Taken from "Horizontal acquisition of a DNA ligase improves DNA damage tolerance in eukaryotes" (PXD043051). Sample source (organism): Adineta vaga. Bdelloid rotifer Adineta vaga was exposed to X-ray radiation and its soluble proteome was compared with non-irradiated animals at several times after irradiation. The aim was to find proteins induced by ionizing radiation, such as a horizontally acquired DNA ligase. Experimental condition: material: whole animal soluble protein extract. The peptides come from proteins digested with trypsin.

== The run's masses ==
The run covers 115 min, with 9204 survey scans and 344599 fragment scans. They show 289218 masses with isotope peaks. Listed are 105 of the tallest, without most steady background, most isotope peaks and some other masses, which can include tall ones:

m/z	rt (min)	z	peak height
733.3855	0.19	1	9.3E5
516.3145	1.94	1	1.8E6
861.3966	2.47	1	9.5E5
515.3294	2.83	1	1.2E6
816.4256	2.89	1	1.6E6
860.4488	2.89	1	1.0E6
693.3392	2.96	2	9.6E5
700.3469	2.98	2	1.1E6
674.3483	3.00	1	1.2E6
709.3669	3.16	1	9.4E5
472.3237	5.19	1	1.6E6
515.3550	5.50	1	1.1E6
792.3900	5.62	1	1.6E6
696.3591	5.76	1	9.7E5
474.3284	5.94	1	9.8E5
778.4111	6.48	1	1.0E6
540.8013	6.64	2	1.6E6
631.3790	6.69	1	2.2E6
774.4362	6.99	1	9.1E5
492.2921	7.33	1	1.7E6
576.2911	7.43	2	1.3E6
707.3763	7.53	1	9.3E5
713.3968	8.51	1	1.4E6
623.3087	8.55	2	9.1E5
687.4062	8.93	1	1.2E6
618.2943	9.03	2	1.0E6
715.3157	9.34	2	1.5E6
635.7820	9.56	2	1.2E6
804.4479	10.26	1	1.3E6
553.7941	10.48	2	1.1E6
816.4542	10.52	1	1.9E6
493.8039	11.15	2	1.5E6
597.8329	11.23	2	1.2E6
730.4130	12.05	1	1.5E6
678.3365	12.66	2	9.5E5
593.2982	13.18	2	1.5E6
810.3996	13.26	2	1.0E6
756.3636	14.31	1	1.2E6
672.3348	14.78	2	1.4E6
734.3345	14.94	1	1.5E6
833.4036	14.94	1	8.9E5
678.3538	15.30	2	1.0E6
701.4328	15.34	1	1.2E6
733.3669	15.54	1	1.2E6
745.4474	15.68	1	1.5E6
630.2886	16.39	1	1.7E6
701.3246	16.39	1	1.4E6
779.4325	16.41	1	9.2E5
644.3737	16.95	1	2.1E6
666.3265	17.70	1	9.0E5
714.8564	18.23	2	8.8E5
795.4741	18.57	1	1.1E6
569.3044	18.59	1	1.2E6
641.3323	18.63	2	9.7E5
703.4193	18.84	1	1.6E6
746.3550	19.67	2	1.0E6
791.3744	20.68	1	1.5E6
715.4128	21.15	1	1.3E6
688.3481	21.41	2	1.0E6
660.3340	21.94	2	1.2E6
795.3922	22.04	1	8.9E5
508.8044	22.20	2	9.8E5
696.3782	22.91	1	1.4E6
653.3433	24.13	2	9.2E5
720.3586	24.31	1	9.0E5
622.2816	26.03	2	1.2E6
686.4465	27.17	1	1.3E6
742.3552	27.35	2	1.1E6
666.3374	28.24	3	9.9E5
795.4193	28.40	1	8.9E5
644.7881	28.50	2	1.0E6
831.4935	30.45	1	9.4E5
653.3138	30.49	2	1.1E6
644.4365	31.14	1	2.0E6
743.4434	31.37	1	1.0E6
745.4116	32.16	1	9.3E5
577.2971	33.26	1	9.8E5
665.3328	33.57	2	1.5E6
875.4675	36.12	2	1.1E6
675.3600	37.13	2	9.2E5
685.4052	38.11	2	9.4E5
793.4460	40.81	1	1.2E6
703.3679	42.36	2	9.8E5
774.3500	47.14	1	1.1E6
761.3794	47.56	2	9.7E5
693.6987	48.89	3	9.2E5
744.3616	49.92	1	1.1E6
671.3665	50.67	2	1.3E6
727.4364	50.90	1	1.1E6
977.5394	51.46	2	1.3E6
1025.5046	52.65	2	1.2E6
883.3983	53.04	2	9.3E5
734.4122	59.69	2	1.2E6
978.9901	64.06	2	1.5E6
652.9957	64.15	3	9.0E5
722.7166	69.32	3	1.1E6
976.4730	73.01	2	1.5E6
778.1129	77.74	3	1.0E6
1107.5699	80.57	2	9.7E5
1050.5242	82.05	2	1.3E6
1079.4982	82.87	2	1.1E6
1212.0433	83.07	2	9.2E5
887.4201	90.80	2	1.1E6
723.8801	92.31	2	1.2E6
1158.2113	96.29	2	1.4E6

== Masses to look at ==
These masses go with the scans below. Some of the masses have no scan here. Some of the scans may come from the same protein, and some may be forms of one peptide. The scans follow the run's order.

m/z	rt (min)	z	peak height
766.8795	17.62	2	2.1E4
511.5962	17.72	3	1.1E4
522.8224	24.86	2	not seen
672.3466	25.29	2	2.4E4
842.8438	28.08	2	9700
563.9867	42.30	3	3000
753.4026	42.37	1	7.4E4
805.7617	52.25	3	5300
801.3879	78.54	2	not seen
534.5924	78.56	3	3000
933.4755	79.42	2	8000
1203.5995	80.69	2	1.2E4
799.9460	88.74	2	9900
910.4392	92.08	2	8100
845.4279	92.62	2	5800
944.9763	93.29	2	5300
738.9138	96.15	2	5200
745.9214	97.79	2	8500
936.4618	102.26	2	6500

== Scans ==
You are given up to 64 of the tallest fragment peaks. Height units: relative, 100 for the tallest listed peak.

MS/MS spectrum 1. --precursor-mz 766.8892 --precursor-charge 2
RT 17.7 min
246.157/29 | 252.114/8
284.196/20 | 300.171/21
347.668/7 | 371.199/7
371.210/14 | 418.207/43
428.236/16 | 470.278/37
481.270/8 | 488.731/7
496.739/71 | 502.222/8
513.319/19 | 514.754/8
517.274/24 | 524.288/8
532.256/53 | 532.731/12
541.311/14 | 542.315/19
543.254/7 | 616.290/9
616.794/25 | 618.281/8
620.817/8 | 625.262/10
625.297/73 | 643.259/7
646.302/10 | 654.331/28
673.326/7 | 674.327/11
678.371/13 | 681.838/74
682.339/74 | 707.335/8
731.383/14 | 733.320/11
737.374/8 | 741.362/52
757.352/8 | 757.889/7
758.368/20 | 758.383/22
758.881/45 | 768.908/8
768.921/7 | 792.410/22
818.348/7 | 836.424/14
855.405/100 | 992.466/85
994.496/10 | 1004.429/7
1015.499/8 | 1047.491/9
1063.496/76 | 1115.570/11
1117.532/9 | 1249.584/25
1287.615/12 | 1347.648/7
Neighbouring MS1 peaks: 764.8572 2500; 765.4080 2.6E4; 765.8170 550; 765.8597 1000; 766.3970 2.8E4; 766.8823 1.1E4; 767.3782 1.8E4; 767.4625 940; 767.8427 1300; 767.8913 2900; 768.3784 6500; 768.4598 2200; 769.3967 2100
Assignments: 246.157 [y2], 284.196 [b3], 300.171 [internal-IW], 371.210 [internal-IWA], 418.207 [y4], 470.278 [b4], 496.739 [y9^2+], 513.319 [a5], 517.274 [y5], 532.256 [y10^2+], 541.311 [b5], 616.290 [y11-H2O^2+], 625.297 [y11^2+], 654.331 [y6], 673.326 [y12-NH3^2+], 678.371 [b6], 681.838 [y12^2+], 682.339 [y12^2+ iso1], 731.383 [y13^2+], 741.362 [y7], 757.889 [p-H2O^2+], 758.383 [p-NH3^2+], 792.410 [b7], 855.405 [y8], 992.466 [y9], 1063.496 [y10], 1115.570 [b10], 1249.584 [y11], 1287.615 [b12]
Top candidate: AVIWAHNSHVGDAR (prob. 99%)
Protein: a variant or close relative of Erythromycin esterase (XAT740_LOCUS56455, A0A816F5L1, Adineta ricciae)

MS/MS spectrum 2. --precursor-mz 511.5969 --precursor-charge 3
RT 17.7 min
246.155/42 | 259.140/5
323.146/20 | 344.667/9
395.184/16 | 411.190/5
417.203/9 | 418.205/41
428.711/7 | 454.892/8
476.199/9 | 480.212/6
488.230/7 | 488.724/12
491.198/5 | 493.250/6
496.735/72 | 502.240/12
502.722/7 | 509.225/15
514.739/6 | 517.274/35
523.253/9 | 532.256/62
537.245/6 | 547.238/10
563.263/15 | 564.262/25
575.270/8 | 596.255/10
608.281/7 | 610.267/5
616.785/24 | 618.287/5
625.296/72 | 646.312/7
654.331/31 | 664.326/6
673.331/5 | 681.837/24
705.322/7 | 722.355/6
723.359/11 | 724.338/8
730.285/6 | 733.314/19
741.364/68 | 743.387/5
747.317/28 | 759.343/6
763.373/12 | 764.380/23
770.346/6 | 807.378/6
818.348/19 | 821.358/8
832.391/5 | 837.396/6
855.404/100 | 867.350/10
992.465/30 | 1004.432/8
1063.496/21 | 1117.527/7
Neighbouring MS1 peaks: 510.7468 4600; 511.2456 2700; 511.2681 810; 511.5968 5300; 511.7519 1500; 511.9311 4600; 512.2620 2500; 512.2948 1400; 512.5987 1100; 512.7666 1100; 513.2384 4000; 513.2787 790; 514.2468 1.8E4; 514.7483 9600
The same neutral mass as scan 1, in a different charge state and at about the same time. Recurring here: scan 1's y7, y8, y9, y9^2+, y10, y10^2+, y11^2+ and y12^2+.
Assignments: 246.155 [y2], 259.140 [y5^2+], 323.146 [internal-AHN], 395.184 [internal-WAH], 418.205 [y4], 454.892 [y12^3+], 476.199 [internal-HNSH], 496.735 [y9^2+], 509.225 [internal-WAHN], 517.274 [y5], 523.253 [y10-H2O^2+], 532.256 [y10^2+], 616.785 [y11-NH3^2+], 625.296 [y11^2+], 654.331 [y6], 673.331 [y12-NH3^2+], 681.837 [y12^2+], 723.359 [y7-H2O], 724.338 [y7-NH3], 741.364 [y7], 837.396 [y8-H2O], 855.404 [y8], 992.465 [y9], 1063.496 [y10]
Top candidate: AVIWAHNSHVGDAR (prob. 99%)
Protein: a variant or close relative of Erythromycin esterase (XAT740_LOCUS56455, A0A816F5L1, Adineta ricciae)

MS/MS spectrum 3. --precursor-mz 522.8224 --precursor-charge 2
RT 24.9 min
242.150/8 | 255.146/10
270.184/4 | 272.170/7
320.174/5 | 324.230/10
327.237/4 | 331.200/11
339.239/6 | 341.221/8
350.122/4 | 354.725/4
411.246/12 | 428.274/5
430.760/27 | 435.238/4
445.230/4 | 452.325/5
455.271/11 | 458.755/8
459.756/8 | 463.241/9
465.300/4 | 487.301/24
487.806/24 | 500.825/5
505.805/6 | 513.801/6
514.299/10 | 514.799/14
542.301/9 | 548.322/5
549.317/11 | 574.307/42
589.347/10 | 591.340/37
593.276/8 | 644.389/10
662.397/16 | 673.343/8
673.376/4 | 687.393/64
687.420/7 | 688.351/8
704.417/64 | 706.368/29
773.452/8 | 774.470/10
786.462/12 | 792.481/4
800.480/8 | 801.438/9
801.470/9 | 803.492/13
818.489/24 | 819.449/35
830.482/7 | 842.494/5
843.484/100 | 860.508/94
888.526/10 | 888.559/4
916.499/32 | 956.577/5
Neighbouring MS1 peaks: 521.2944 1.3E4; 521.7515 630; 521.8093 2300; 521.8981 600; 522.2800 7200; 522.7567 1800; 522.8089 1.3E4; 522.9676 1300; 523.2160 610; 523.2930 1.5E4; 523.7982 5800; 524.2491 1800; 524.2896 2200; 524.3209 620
Assignments: 242.150 [b3], 255.146 [y2-NH3], 270.184 [internal-IGV], 272.170 [y2], 320.174 [internal-YR], 341.221 [b4], 411.246 [y3-NH3], 428.274 [y3], 430.760 [y7^2+], 487.301 [y8^2+], 487.806 [y8^2+ iso1], 514.299 [p-NH3^2+], 574.307 [y4-NH3], 591.340 [y4], 687.393 [y5-NH3], 704.417 [y5], 773.452 [b7], 786.462 [y6-NH3], 803.492 [y6], 843.484 [y7-NH3], 860.508 [y7], 956.577 [y8-NH3]
Top candidate: AIGVIYRPR (prob. 99%)
Protein: Erythromycin esterase (XAT740_LOCUS56455, A0A816F5L1, Adineta ricciae)
Likely co-fragmented peptide: KPLIMMSPK [z=2] - 331.200 [y3], 339.239 [b3], 452.325 [b4], 593.276 [y5], 706.368 [y6], 801.438 [b7], 819.449 [y7], 916.499 [y8]

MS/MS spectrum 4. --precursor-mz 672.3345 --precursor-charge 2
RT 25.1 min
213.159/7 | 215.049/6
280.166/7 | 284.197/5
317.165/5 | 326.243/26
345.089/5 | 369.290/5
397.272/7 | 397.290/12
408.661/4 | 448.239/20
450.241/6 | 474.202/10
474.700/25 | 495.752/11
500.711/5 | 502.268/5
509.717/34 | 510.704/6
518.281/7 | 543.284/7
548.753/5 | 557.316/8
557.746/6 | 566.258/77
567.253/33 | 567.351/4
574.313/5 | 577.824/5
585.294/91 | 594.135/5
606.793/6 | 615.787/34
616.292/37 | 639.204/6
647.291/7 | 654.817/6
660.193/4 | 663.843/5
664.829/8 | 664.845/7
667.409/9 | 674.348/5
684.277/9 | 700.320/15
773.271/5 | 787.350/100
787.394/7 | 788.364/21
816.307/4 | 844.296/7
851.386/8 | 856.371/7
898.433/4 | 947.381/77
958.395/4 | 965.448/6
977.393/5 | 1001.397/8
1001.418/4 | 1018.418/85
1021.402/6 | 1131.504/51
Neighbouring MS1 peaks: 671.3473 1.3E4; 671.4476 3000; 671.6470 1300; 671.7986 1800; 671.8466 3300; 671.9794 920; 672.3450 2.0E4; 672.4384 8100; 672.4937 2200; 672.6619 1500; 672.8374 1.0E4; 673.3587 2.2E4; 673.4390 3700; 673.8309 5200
Assignments: 213.159 [b2], 284.197 [internal-VLA], 326.243 [b3], 448.239 [y3], 474.202 [y7^2+], 500.711 [y8-H2O^2+], 509.717 [y8^2+], 557.316 [b5], 557.746 [y9-NH3^2+], 566.258 [y9^2+], 585.294 [y4], 606.793 [y10-H2O^2+], 615.787 [y10^2+], 616.292 [y10^2+ iso1], 700.320 [y5], 787.350 [y6], 947.381 [y7], 1001.397 [y8-NH3], 1018.418 [y8], 1131.504 [y9]
Top candidate: IVLAC[+57.0215]SDHC[+57.0215]IR (prob. 99%)
Protein: a variant or close relative of WD repeat-containing protein 11 (EDS130_LOCUS6316, A0A814FVX2, Adineta ricciae)

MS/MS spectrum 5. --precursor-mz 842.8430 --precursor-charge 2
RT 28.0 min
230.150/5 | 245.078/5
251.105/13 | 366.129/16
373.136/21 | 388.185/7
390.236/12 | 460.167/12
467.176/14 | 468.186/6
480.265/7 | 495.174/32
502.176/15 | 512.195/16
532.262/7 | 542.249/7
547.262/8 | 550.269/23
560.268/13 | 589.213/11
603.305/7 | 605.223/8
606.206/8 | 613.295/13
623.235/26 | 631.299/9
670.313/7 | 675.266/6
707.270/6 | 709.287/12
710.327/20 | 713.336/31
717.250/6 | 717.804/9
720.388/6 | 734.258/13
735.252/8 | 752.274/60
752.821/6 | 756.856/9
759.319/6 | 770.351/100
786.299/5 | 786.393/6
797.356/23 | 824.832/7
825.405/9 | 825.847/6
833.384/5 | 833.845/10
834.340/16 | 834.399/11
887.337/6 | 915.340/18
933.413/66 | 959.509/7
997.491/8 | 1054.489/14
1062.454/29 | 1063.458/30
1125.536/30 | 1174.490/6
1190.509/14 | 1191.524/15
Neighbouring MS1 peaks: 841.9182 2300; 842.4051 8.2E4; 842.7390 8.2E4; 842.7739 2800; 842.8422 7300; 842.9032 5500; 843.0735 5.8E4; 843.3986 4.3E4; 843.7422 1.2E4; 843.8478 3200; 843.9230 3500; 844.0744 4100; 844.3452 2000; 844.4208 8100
Assignments: 230.150 [y2-H2O], 245.078 [internal-DE], 251.105 [b2], 366.129 [b3], 373.136 [internal-DEQ], 390.236 [y4], 460.167 [internal-SDEQ], 467.176 [a4], 495.174 [b4], 502.176 [internal-DEQE], 532.262 [y5-H2O], 550.269 [y5], 605.223 [b5-H2O], 606.206 [b5-NH3], 623.235 [b5], 709.287 [y12-NH3^2+], 713.336 [y6], 717.804 [y12^2+], 734.258 [b6-H2O], 735.252 [b6-NH3], 752.274 [b6], 770.351 [y7], 833.845 [p-H2O^2+], 834.340 [p-NH3^2+], 915.340 [b7], 933.413 [y8], 1062.454 [y9], 1063.458 [y9 iso1], 1190.509 [y10]
Top candidate: YSDEQEYGYC[+57.0215]AATK (prob. 99%)
Protein: Erythromycin esterase (XAT740_LOCUS56455, A0A816F5L1, Adineta ricciae)

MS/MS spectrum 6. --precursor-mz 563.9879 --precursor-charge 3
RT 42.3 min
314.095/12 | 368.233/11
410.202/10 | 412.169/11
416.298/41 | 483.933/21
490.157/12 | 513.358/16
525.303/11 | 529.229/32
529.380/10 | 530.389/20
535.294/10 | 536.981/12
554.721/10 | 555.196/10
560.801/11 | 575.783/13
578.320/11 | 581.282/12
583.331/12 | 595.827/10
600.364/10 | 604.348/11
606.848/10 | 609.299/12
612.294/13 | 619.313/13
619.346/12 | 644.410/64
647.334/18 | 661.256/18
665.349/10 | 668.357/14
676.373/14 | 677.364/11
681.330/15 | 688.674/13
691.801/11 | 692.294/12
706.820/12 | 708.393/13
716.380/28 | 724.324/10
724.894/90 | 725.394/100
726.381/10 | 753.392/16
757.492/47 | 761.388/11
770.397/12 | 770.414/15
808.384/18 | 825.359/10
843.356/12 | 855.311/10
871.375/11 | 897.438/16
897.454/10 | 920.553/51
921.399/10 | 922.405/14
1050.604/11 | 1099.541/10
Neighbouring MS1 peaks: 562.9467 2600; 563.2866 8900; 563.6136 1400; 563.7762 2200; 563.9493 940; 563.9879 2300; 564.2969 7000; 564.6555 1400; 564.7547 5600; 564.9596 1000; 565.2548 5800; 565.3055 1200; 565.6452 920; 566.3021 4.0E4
Assignments: 416.298 [y3], 525.303 [y8^2+], 529.229 [internal-PNSTE], 529.380 [y4], 581.282 [b10^2+], 619.346 [y10^2+], 644.410 [y5], 676.373 [y11^2+], 716.380 [y12-NH3^2+], 724.894 [y12^2+], 725.394 [y12^2+ iso1], 753.392 [b7-NH3], 757.492 [y6], 770.397 [b7], 920.553 [y7]
Top candidate: LKPNSTEYIDILKR (prob. 99%)
Protein: WD repeat-containing protein 11 (EDS130_LOCUS6316, A0A814FVX2, Adineta ricciae)

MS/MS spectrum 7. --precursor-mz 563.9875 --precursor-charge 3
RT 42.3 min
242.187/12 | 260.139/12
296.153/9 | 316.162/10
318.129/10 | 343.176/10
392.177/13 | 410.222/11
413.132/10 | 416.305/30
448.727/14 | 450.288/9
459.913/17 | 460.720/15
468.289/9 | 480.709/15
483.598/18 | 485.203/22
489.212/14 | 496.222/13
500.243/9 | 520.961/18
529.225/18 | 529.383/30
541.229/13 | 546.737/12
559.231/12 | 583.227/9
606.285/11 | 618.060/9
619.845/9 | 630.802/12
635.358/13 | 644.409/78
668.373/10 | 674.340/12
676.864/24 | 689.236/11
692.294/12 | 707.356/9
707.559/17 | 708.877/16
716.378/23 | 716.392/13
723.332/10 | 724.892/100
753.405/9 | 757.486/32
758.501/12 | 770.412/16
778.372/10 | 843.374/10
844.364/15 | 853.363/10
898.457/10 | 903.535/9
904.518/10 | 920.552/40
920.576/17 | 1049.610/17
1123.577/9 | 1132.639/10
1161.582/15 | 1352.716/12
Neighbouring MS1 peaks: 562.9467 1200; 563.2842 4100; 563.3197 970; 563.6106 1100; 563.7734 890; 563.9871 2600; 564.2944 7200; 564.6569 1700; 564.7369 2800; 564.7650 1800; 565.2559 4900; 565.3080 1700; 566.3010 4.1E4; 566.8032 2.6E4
The same precursor as scan 6 and at about the same time. Recurring here: scan 6's b7, y3, y4, y5, y6, y7 and y12^2+.
Assignments: 242.187 [b2], 318.129 [internal-STE], 416.305 [y3], 483.598 [y12^3+], 529.225 [internal-PNSTE], 529.383 [y4], 644.409 [y5], 692.294 [internal-PNSTEY], 716.378 [y12-NH3^2+], 724.892 [y12^2+], 757.486 [y6], 770.412 [b7], 903.535 [y7-NH3], 920.552 [y7], 1049.610 [y8], 1132.639 [y9-H2O], 1161.582 [b10]
Top candidate: LKPNSTEYIDILKR (prob. 99%)
Protein: WD repeat-containing protein 11 (EDS130_LOCUS6316, A0A814FVX2, Adineta ricciae)

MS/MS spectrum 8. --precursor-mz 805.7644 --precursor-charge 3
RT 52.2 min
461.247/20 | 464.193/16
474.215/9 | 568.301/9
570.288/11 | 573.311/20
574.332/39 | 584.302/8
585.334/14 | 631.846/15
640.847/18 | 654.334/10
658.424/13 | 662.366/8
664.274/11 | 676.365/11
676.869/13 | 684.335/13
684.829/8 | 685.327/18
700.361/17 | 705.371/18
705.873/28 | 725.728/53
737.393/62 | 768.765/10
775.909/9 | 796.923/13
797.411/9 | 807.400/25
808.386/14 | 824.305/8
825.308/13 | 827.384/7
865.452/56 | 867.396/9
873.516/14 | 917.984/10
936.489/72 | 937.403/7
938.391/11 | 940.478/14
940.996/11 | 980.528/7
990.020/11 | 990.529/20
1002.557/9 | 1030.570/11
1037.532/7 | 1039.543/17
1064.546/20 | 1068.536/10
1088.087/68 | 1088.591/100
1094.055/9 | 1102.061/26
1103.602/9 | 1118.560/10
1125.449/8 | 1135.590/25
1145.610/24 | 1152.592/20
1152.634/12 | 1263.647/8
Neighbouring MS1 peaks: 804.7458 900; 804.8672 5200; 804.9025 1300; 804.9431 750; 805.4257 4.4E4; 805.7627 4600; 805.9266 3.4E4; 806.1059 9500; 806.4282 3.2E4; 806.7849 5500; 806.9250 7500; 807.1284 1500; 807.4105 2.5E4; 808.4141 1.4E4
Assignments: no ion series assigned
Top candidate: unassigned

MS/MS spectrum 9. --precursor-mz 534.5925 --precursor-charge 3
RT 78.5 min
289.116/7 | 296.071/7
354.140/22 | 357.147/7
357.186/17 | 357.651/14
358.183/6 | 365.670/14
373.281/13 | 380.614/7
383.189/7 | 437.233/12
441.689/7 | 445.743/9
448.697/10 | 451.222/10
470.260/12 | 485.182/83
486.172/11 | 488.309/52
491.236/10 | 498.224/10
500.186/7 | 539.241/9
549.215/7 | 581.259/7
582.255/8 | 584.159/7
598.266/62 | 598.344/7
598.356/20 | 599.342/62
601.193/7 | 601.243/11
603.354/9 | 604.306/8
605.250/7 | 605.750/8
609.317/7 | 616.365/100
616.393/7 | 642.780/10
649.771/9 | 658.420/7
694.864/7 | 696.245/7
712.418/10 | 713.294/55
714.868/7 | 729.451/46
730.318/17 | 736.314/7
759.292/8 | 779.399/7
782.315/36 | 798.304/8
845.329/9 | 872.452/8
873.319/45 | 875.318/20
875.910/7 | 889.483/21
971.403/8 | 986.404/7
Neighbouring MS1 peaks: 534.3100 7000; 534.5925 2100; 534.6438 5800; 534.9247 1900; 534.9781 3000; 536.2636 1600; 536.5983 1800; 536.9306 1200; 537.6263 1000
Assignments: no ion series assigned
Top candidate: unknown

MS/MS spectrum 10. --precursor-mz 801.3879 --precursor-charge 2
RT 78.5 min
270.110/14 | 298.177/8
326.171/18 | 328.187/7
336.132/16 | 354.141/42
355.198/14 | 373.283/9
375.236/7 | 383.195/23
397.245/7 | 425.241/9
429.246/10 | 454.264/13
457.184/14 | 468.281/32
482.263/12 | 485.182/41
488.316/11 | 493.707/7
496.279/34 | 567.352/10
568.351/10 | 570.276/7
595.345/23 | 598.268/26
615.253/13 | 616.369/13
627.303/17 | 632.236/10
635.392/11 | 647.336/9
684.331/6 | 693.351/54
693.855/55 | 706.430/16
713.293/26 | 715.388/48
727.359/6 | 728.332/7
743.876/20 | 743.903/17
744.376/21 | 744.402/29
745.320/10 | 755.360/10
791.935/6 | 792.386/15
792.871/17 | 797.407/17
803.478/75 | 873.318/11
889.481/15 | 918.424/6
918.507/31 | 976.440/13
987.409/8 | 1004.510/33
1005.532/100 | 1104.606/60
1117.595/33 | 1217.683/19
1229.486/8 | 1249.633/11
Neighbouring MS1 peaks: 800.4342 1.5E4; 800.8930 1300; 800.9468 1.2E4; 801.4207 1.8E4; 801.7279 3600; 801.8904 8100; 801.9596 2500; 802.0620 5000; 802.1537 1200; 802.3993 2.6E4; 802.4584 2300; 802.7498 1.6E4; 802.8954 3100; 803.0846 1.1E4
Assignments: no ion series assigned
Top candidate: no reliable match

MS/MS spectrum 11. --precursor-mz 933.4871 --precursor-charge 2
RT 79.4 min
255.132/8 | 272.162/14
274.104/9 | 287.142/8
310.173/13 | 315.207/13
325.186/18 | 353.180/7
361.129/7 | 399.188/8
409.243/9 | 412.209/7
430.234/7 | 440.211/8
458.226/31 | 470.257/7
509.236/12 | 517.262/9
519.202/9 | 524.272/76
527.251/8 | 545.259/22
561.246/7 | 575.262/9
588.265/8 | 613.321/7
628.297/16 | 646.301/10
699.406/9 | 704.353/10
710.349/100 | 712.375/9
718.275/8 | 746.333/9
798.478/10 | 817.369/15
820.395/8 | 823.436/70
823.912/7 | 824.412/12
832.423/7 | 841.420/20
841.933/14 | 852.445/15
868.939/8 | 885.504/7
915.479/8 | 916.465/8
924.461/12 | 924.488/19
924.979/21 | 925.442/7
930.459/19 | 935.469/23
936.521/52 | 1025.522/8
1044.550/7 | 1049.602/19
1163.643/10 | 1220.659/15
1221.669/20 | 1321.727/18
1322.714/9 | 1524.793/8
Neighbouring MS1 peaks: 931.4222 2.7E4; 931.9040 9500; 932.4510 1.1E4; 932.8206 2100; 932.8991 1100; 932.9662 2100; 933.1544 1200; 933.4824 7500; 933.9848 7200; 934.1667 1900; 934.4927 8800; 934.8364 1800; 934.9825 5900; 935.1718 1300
Assignments: 272.162 [b3], 274.104 [internal-SAD], 310.173 [y2], 325.186 [b4-H2O], 409.243 [y3], 440.211 [b5-H2O], 458.226 [b5], 517.262 [a6], 524.272 [y4], 527.251 [b6-H2O], 545.259 [b6], 628.297 [b7-H2O], 646.301 [b7], 710.349 [y5], 817.369 [b9], 823.436 [y6], 832.423 [y15-H2O^2+], 841.420 [y15^2+], 924.488 [p-H2O^2+], 924.979 [p-NH3^2+], 930.459 [b10], 936.521 [y7], 1025.522 [b11-H2O], 1049.602 [y8], 1163.643 [y9], 1220.659 [y10], 1221.669 [y10 iso1], 1321.727 [y11]
Top candidate: LASADSTGNILIWDVYK (prob. 99%)
Protein: WD repeat-containing protein 11 (EDS130_LOCUS6316, A0A814FVX2, Adineta ricciae)

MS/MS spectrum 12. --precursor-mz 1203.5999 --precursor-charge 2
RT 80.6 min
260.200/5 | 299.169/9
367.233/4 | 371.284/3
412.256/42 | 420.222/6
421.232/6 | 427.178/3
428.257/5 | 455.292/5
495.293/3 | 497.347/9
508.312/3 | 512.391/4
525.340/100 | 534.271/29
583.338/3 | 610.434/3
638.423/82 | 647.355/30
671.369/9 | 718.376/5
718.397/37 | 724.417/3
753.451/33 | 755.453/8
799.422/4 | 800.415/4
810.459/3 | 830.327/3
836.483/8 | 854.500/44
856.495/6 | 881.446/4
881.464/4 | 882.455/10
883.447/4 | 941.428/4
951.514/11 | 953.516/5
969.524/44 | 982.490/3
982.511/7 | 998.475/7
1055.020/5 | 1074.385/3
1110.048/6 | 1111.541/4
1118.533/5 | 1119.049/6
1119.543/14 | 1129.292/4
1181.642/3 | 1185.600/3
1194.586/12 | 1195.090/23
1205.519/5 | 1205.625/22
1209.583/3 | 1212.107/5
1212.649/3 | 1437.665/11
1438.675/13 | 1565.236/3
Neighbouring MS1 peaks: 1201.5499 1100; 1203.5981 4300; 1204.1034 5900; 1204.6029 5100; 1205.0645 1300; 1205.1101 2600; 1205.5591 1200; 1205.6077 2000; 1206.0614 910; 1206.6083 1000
Assignments: no ion series assigned
Top candidate: unidentified

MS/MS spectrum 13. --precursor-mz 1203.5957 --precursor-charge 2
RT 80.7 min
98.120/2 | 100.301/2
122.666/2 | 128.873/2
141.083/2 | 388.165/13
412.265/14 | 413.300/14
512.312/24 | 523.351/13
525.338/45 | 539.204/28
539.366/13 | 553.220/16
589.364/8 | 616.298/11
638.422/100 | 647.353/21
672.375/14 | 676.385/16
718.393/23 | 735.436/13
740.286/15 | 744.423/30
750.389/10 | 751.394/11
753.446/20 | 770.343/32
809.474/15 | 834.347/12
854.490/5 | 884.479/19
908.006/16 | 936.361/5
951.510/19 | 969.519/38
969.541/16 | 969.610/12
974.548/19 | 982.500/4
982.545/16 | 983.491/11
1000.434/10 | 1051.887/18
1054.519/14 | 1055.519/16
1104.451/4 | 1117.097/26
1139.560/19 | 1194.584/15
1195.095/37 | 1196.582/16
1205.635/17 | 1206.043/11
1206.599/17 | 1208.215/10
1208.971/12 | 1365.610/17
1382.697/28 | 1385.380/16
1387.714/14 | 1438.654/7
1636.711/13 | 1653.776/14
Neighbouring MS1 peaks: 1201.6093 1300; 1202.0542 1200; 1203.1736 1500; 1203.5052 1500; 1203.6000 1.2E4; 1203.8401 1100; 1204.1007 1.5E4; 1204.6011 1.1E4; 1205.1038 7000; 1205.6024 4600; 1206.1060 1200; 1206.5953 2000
Assignments: no ion series assigned
Top candidate: none found

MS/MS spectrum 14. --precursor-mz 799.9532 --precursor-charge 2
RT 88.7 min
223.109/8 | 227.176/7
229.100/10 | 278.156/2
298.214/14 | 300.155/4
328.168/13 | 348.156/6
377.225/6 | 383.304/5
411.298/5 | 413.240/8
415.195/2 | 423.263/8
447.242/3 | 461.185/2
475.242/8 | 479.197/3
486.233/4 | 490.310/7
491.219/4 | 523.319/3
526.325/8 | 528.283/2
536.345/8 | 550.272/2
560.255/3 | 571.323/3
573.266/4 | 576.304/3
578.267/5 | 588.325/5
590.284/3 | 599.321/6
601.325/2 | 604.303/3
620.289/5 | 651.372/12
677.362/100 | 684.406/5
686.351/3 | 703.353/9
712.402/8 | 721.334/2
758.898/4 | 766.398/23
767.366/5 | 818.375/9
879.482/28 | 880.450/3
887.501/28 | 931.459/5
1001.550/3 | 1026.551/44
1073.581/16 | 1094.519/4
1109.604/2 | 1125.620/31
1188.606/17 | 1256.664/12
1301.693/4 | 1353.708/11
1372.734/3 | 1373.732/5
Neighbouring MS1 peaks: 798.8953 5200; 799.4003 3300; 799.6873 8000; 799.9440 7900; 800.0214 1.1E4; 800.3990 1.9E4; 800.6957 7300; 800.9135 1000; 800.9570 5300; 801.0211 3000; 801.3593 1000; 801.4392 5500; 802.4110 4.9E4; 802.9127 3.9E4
Assignments: 227.176 [b2], 278.156 [y2], 298.214 [b3], 300.155 [internal-ALD], 377.225 [y3], 383.304 [a4], 411.298 [b4], 413.240 [internal-LALD], 486.233 [internal-ALDW], 490.310 [y4], 526.325 [b5], 528.283 [y9-H2O^2+], 684.406 [a6], 712.402 [b6], 887.501 [y8], 1073.581 [y9], 1109.604 [b10], 1188.606 [y10], 1301.693 [y11], 1372.734 [y12]
Top candidate: ILALDWSPNVLVMK (prob. 99%)
Protein: WD repeat-containing protein 11 (EDS130_LOCUS6316, A0A814FVX2, Adineta ricciae)

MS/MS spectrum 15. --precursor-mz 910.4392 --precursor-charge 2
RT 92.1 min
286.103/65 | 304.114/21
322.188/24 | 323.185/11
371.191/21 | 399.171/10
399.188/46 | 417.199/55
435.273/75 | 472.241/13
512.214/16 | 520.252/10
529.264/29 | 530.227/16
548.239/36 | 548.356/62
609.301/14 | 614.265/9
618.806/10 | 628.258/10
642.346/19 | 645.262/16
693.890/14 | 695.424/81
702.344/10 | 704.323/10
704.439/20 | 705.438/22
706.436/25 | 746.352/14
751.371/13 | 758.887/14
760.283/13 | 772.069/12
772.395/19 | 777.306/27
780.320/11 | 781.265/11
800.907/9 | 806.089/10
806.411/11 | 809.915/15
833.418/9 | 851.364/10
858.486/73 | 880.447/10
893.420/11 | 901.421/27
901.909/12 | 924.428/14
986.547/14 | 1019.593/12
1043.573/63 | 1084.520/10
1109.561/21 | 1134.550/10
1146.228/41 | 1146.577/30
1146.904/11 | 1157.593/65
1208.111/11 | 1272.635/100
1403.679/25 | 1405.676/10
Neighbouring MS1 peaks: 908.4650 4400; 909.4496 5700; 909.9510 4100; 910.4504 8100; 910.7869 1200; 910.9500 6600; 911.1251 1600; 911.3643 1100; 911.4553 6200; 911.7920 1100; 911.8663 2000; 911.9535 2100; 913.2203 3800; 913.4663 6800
Assignments: 286.103 [b3-H2O], 304.114 [b3], 322.188 [y2], 399.188 [b4-H2O], 417.199 [b4], 435.273 [y3], 530.227 [b5-H2O], 548.239 [b5], 548.356 [y4], 645.262 [b6-NH3], 695.424 [y5], 702.344 [y11^2+], 758.887 [y12^2+], 760.283 [b7-NH3], 777.306 [b7], 858.486 [y6], 986.547 [y7], 1043.573 [y8], 1272.635 [y10], 1403.679 [y11]
Top candidate: DSTLMNDGQYFLLFR (prob. 99%)
Protein: Erythromycin esterase (XAT740_LOCUS56455, A0A816F5L1, Adineta ricciae)

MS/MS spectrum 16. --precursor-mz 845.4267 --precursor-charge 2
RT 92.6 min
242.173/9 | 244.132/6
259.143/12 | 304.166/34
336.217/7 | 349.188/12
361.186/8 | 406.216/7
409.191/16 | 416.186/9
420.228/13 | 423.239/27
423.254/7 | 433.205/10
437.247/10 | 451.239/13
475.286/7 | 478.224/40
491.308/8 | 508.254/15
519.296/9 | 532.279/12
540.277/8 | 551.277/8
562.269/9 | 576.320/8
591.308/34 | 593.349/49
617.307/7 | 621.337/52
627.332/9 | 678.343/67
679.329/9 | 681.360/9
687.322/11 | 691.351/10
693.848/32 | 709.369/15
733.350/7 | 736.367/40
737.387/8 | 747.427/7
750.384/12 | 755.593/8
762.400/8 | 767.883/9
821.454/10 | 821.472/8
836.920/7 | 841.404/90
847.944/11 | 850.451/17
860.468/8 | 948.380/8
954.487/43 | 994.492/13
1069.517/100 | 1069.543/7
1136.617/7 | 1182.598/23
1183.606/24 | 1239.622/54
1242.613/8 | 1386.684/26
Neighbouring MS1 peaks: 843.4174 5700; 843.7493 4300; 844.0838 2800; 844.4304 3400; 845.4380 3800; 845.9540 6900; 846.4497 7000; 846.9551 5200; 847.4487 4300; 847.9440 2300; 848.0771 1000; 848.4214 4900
Assignments: 304.166 [b3], 349.188 [y3], 423.239 [a4], 433.205 [internal-FGID], 451.239 [b4], 478.224 [y4], 508.254 [b5], 591.308 [y5], 621.337 [b6], 678.343 [y6], 693.848 [y12^2+], 736.367 [b7], 836.920 [p-NH3^2+], 841.404 [y7], 954.487 [y8], 994.492 [b9-H2O], 1069.517 [y9], 1182.598 [y10], 1183.606 [y10 iso1], 1239.622 [y11], 1386.684 [y12]
Top candidate: VGFFGIDLYSLQ[+0.9840]SSR (prob. 95%)
Protein: Erythromycin esterase (XAT740_LOCUS56455, A0A816F5L1, Adineta ricciae)

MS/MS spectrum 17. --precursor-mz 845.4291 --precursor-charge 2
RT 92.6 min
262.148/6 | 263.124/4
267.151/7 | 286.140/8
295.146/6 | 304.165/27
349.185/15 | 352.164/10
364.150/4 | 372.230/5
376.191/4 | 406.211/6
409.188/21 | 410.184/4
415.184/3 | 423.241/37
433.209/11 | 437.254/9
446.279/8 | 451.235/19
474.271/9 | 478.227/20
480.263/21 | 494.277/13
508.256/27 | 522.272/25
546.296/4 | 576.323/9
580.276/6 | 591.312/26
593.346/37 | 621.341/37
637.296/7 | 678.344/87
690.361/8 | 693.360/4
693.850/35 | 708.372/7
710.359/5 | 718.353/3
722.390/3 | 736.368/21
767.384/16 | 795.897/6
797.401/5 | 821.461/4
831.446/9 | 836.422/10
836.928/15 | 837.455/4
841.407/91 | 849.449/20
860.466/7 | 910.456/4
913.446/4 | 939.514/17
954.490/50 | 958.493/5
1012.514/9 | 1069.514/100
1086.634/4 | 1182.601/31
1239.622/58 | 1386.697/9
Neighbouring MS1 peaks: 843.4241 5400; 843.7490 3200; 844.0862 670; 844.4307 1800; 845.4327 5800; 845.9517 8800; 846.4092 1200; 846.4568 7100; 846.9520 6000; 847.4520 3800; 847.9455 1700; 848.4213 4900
Same precursor as scan 16 and at about the same time. The peaks in common include that scan's y6, y7, y8, y9, y10, y11, y12 and y12^2+.
Assignments: 262.148 [y2], 267.151 [internal-FF-CO], 286.140 [internal-GID], 295.146 [internal-FF], 304.165 [b3], 349.185 [y3], 352.164 [internal-GFF], 409.188 [internal-GFFG], 423.241 [a4], 433.209 [internal-FGID], 451.235 [b4], 478.227 [y4], 480.263 [a5], 508.256 [b5], 591.312 [y5], 593.346 [a6], 621.341 [b6], 678.344 [y6], 693.850 [y12^2+], 708.372 [a7], 718.353 [b7-H2O], 736.368 [b7], 767.384 [y13^2+], 795.897 [y14^2+], 821.461 [a8], 831.446 [b8-H2O], 836.422 [p-H2O^2+], 836.928 [p-H2O^2+ iso1], 841.407 [y7], 849.449 [b8], 954.490 [y8], 1012.514 [b9], 1069.514 [y9], 1182.601 [y10], 1239.622 [y11], 1386.697 [y12]
Top candidate: VGFFGIDLYSLQ[+0.9840]SSR (prob. 95%)
Protein: Erythromycin esterase (XAT740_LOCUS56455, A0A816F5L1, Adineta ricciae)

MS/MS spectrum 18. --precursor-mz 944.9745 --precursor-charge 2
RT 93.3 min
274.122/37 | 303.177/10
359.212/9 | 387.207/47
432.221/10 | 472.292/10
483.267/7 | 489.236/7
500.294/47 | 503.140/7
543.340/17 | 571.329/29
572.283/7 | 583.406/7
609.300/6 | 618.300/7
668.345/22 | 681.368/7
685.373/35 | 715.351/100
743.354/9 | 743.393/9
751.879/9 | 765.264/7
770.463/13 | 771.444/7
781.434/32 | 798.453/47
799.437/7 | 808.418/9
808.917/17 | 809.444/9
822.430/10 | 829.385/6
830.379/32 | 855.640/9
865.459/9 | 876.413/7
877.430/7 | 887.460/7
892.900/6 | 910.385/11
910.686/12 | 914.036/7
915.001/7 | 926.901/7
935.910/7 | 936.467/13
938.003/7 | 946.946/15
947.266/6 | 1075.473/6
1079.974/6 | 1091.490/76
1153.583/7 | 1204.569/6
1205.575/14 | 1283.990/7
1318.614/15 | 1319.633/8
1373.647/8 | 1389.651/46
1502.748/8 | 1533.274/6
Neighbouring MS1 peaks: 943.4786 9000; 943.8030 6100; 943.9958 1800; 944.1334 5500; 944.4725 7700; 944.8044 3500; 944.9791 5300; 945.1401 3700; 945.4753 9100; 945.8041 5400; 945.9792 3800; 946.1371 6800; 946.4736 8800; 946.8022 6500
Assignments: 274.122 [b2], 303.177 [y2], 359.212 [a3], 387.207 [b3], 432.221 [y3], 500.294 [b4], 571.329 [b5], 618.300 [y4], 668.345 [b6-NH3], 685.373 [b6], 715.351 [y5], 743.354 [y12-NH3^2+], 751.879 [y12^2+], 770.463 [a7], 781.434 [b7-NH3], 798.453 [b7], 808.418 [y13^2+], 808.917 [y13^2+ iso1], 830.379 [y6], 936.467 [p-NH3^2+], 1091.490 [y8], 1204.569 [y9], 1318.614 [y10], 1389.651 [y11], 1502.748 [y12]
Top candidate: C[+57.0215]LLIANLFNDPWEQR (prob. 99%)
Protein: WD repeat-containing protein 11 (EDS130_LOCUS6316, A0A814FVX2, Adineta ricciae)

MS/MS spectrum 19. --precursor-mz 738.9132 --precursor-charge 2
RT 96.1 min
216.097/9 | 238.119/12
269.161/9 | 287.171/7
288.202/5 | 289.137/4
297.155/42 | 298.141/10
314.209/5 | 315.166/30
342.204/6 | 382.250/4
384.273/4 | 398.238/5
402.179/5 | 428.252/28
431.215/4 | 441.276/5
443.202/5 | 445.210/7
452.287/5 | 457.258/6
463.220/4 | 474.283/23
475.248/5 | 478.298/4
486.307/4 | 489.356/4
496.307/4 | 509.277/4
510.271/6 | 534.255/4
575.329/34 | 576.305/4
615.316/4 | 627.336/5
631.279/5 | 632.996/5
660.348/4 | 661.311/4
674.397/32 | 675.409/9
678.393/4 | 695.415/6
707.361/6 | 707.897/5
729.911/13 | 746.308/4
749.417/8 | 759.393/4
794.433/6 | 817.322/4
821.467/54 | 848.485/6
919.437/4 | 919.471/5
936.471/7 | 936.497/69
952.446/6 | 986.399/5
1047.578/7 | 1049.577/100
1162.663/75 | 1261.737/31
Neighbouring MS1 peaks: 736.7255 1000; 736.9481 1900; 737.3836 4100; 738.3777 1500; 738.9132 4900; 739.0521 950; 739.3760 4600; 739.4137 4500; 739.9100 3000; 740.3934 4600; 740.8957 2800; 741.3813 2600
Assignments: 216.097 [b2], 287.171 [a3], 288.202 [y2], 297.155 [b3-H2O], 298.141 [b3-NH3], 314.209 [internal-TVI], 315.166 [b3], 428.252 [b4], 457.258 [y3-NH3], 474.283 [y3], 575.329 [y4], 729.911 [p-H2O^2+], 1049.577 [y8], 1162.663 [y9], 1261.737 [y10]
Top candidate: NTVIVDFLTWLR (prob. 85%) or anything else (prob. 15%)
Protein: a variant or close relative of Erythromycin esterase (XAT740_LOCUS56455, A0A816F5L1, Adineta ricciae)

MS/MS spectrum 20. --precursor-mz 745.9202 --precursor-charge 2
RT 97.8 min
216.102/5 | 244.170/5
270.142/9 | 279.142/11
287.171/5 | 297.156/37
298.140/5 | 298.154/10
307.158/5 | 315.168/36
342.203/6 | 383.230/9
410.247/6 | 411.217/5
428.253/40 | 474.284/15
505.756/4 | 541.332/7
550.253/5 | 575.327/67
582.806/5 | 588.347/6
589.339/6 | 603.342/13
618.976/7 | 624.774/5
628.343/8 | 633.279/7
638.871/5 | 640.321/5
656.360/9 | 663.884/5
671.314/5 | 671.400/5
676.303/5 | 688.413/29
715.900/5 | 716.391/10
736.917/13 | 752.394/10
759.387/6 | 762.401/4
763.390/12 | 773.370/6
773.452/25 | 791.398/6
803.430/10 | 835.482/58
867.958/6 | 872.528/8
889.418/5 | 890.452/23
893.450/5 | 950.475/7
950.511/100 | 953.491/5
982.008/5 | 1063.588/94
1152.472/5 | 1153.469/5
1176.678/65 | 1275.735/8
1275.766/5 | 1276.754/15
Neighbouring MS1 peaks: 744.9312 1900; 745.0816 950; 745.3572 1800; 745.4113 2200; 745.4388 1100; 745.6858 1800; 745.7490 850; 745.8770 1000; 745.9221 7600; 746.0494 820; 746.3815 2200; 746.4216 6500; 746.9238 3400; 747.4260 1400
Assignments: no ion series assigned
Top candidate: no reliable match

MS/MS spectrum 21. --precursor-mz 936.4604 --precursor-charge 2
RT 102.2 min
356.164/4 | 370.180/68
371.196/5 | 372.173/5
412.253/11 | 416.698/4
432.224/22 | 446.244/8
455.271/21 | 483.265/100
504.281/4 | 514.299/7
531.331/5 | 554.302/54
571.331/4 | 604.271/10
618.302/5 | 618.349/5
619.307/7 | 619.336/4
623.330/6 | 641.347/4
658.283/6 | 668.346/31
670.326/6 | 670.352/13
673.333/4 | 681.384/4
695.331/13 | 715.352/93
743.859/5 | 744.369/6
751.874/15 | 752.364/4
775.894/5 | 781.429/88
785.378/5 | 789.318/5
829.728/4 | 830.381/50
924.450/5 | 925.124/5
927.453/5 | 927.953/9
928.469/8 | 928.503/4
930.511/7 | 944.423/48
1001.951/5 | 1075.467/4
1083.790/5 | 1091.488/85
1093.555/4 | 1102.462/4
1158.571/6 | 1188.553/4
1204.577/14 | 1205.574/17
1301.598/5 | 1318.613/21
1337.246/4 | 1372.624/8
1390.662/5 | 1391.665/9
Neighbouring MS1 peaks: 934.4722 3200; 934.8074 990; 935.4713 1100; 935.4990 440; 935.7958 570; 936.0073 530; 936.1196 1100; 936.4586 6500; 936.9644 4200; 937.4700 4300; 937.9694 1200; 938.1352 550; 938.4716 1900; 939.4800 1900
Compared with scan 18, the neutral mass is about 17.03 Da lighter. Recurring here: scan 18's y3, y4, y5, y6, y8, y9, y10 and y12^2+. Shifted by that mass: that scan's b3 to 370.180, b4 to 483.265, b5 to 554.302, b6 to 668.346, b7 to 781.429.
Assignments: 370.180 [b3], 412.253 [internal-LIAN], 432.224 [y3], 446.244 [internal-ANLF], 455.271 [a4], 483.265 [b4], 554.302 [b5], 618.302 [y4], 668.346 [b6], 695.331 [y11^2+], 715.352 [y5], 751.874 [y12^2+], 781.429 [b7], 830.381 [y6], 927.453 [p-H2O^2+], 927.953 [p-NH3^2+], 928.503 [b8], 944.423 [y7], 1091.488 [y8], 1204.577 [y9], 1205.574 [y9 iso1], 1301.598 [y10-NH3], 1318.613 [y10], 1372.624 [y11-NH3]
Top candidate: C[+39.9949]LLIANLFNDPWEQR (prob. 70%) or anything else (prob. 30%)
Protein: WD repeat-containing protein 11 (EDS130_LOCUS6316, A0A814FVX2, Adineta ricciae), if the peptide is right

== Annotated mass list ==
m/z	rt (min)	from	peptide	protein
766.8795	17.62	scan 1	AVIWAHNSHVGDAR	a variant or close relative of Erythromycin esterase (A0A816F5L1)
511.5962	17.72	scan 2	AVIWAHNSHVGDAR	a variant or close relative of Erythromycin esterase (A0A816F5L1)
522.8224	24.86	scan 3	AIGVIYRPR	Erythromycin esterase (A0A816F5L1)
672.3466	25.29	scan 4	IVLAC[+57.0215]SDHC[+57.0215]IR	a variant or close relative of WD repeat-containing protein 11 (A0A814FVX2)
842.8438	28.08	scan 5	YSDEQEYGYC[+57.0215]AATK	Erythromycin esterase (A0A816F5L1)
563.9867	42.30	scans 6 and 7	LKPNSTEYIDILKR	WD repeat-containing protein 11 (A0A814FVX2)
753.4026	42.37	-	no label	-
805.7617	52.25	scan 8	no label	-
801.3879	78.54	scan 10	no label	-
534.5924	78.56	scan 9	no label	-
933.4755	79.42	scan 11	LASADSTGNILIWDVYK	WD repeat-containing protein 11 (A0A814FVX2)
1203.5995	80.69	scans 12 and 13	no label	-
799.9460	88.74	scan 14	ILALDWSPNVLVMK	WD repeat-containing protein 11 (A0A814FVX2)
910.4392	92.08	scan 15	DSTLMNDGQYFLLFR	Erythromycin esterase (A0A816F5L1)
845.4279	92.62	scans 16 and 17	VGFFGIDLYSLQ[+0.9840]SSR	Erythromycin esterase (A0A816F5L1)
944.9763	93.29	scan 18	C[+57.0215]LLIANLFNDPWEQR	WD repeat-containing protein 11 (A0A814FVX2)
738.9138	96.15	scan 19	NTVIVDFLTWLR	a variant or close relative of Erythromycin esterase (A0A816F5L1)
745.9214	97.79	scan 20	no label	-
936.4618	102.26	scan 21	C[+39.9949]LLIANLFNDPWEQR (uncertain)	WD repeat-containing protein 11 (A0A814FVX2), if the peptide is right

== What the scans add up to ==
- Scans 1, 2, 3, 5, 15, 16, 17 and 19: 6 peptides of Erythromycin esterase (XAT740_LOCUS56455, A0A816F5L1, Adineta ricciae) or of its close relatives.
- Scans 4, 6, 7, 11, 14 and 18: 5 peptides of WD repeat-containing protein 11 (EDS130_LOCUS6316, A0A814FVX2, Adineta ricciae) or of its close relatives. Scan 21 may belong here too.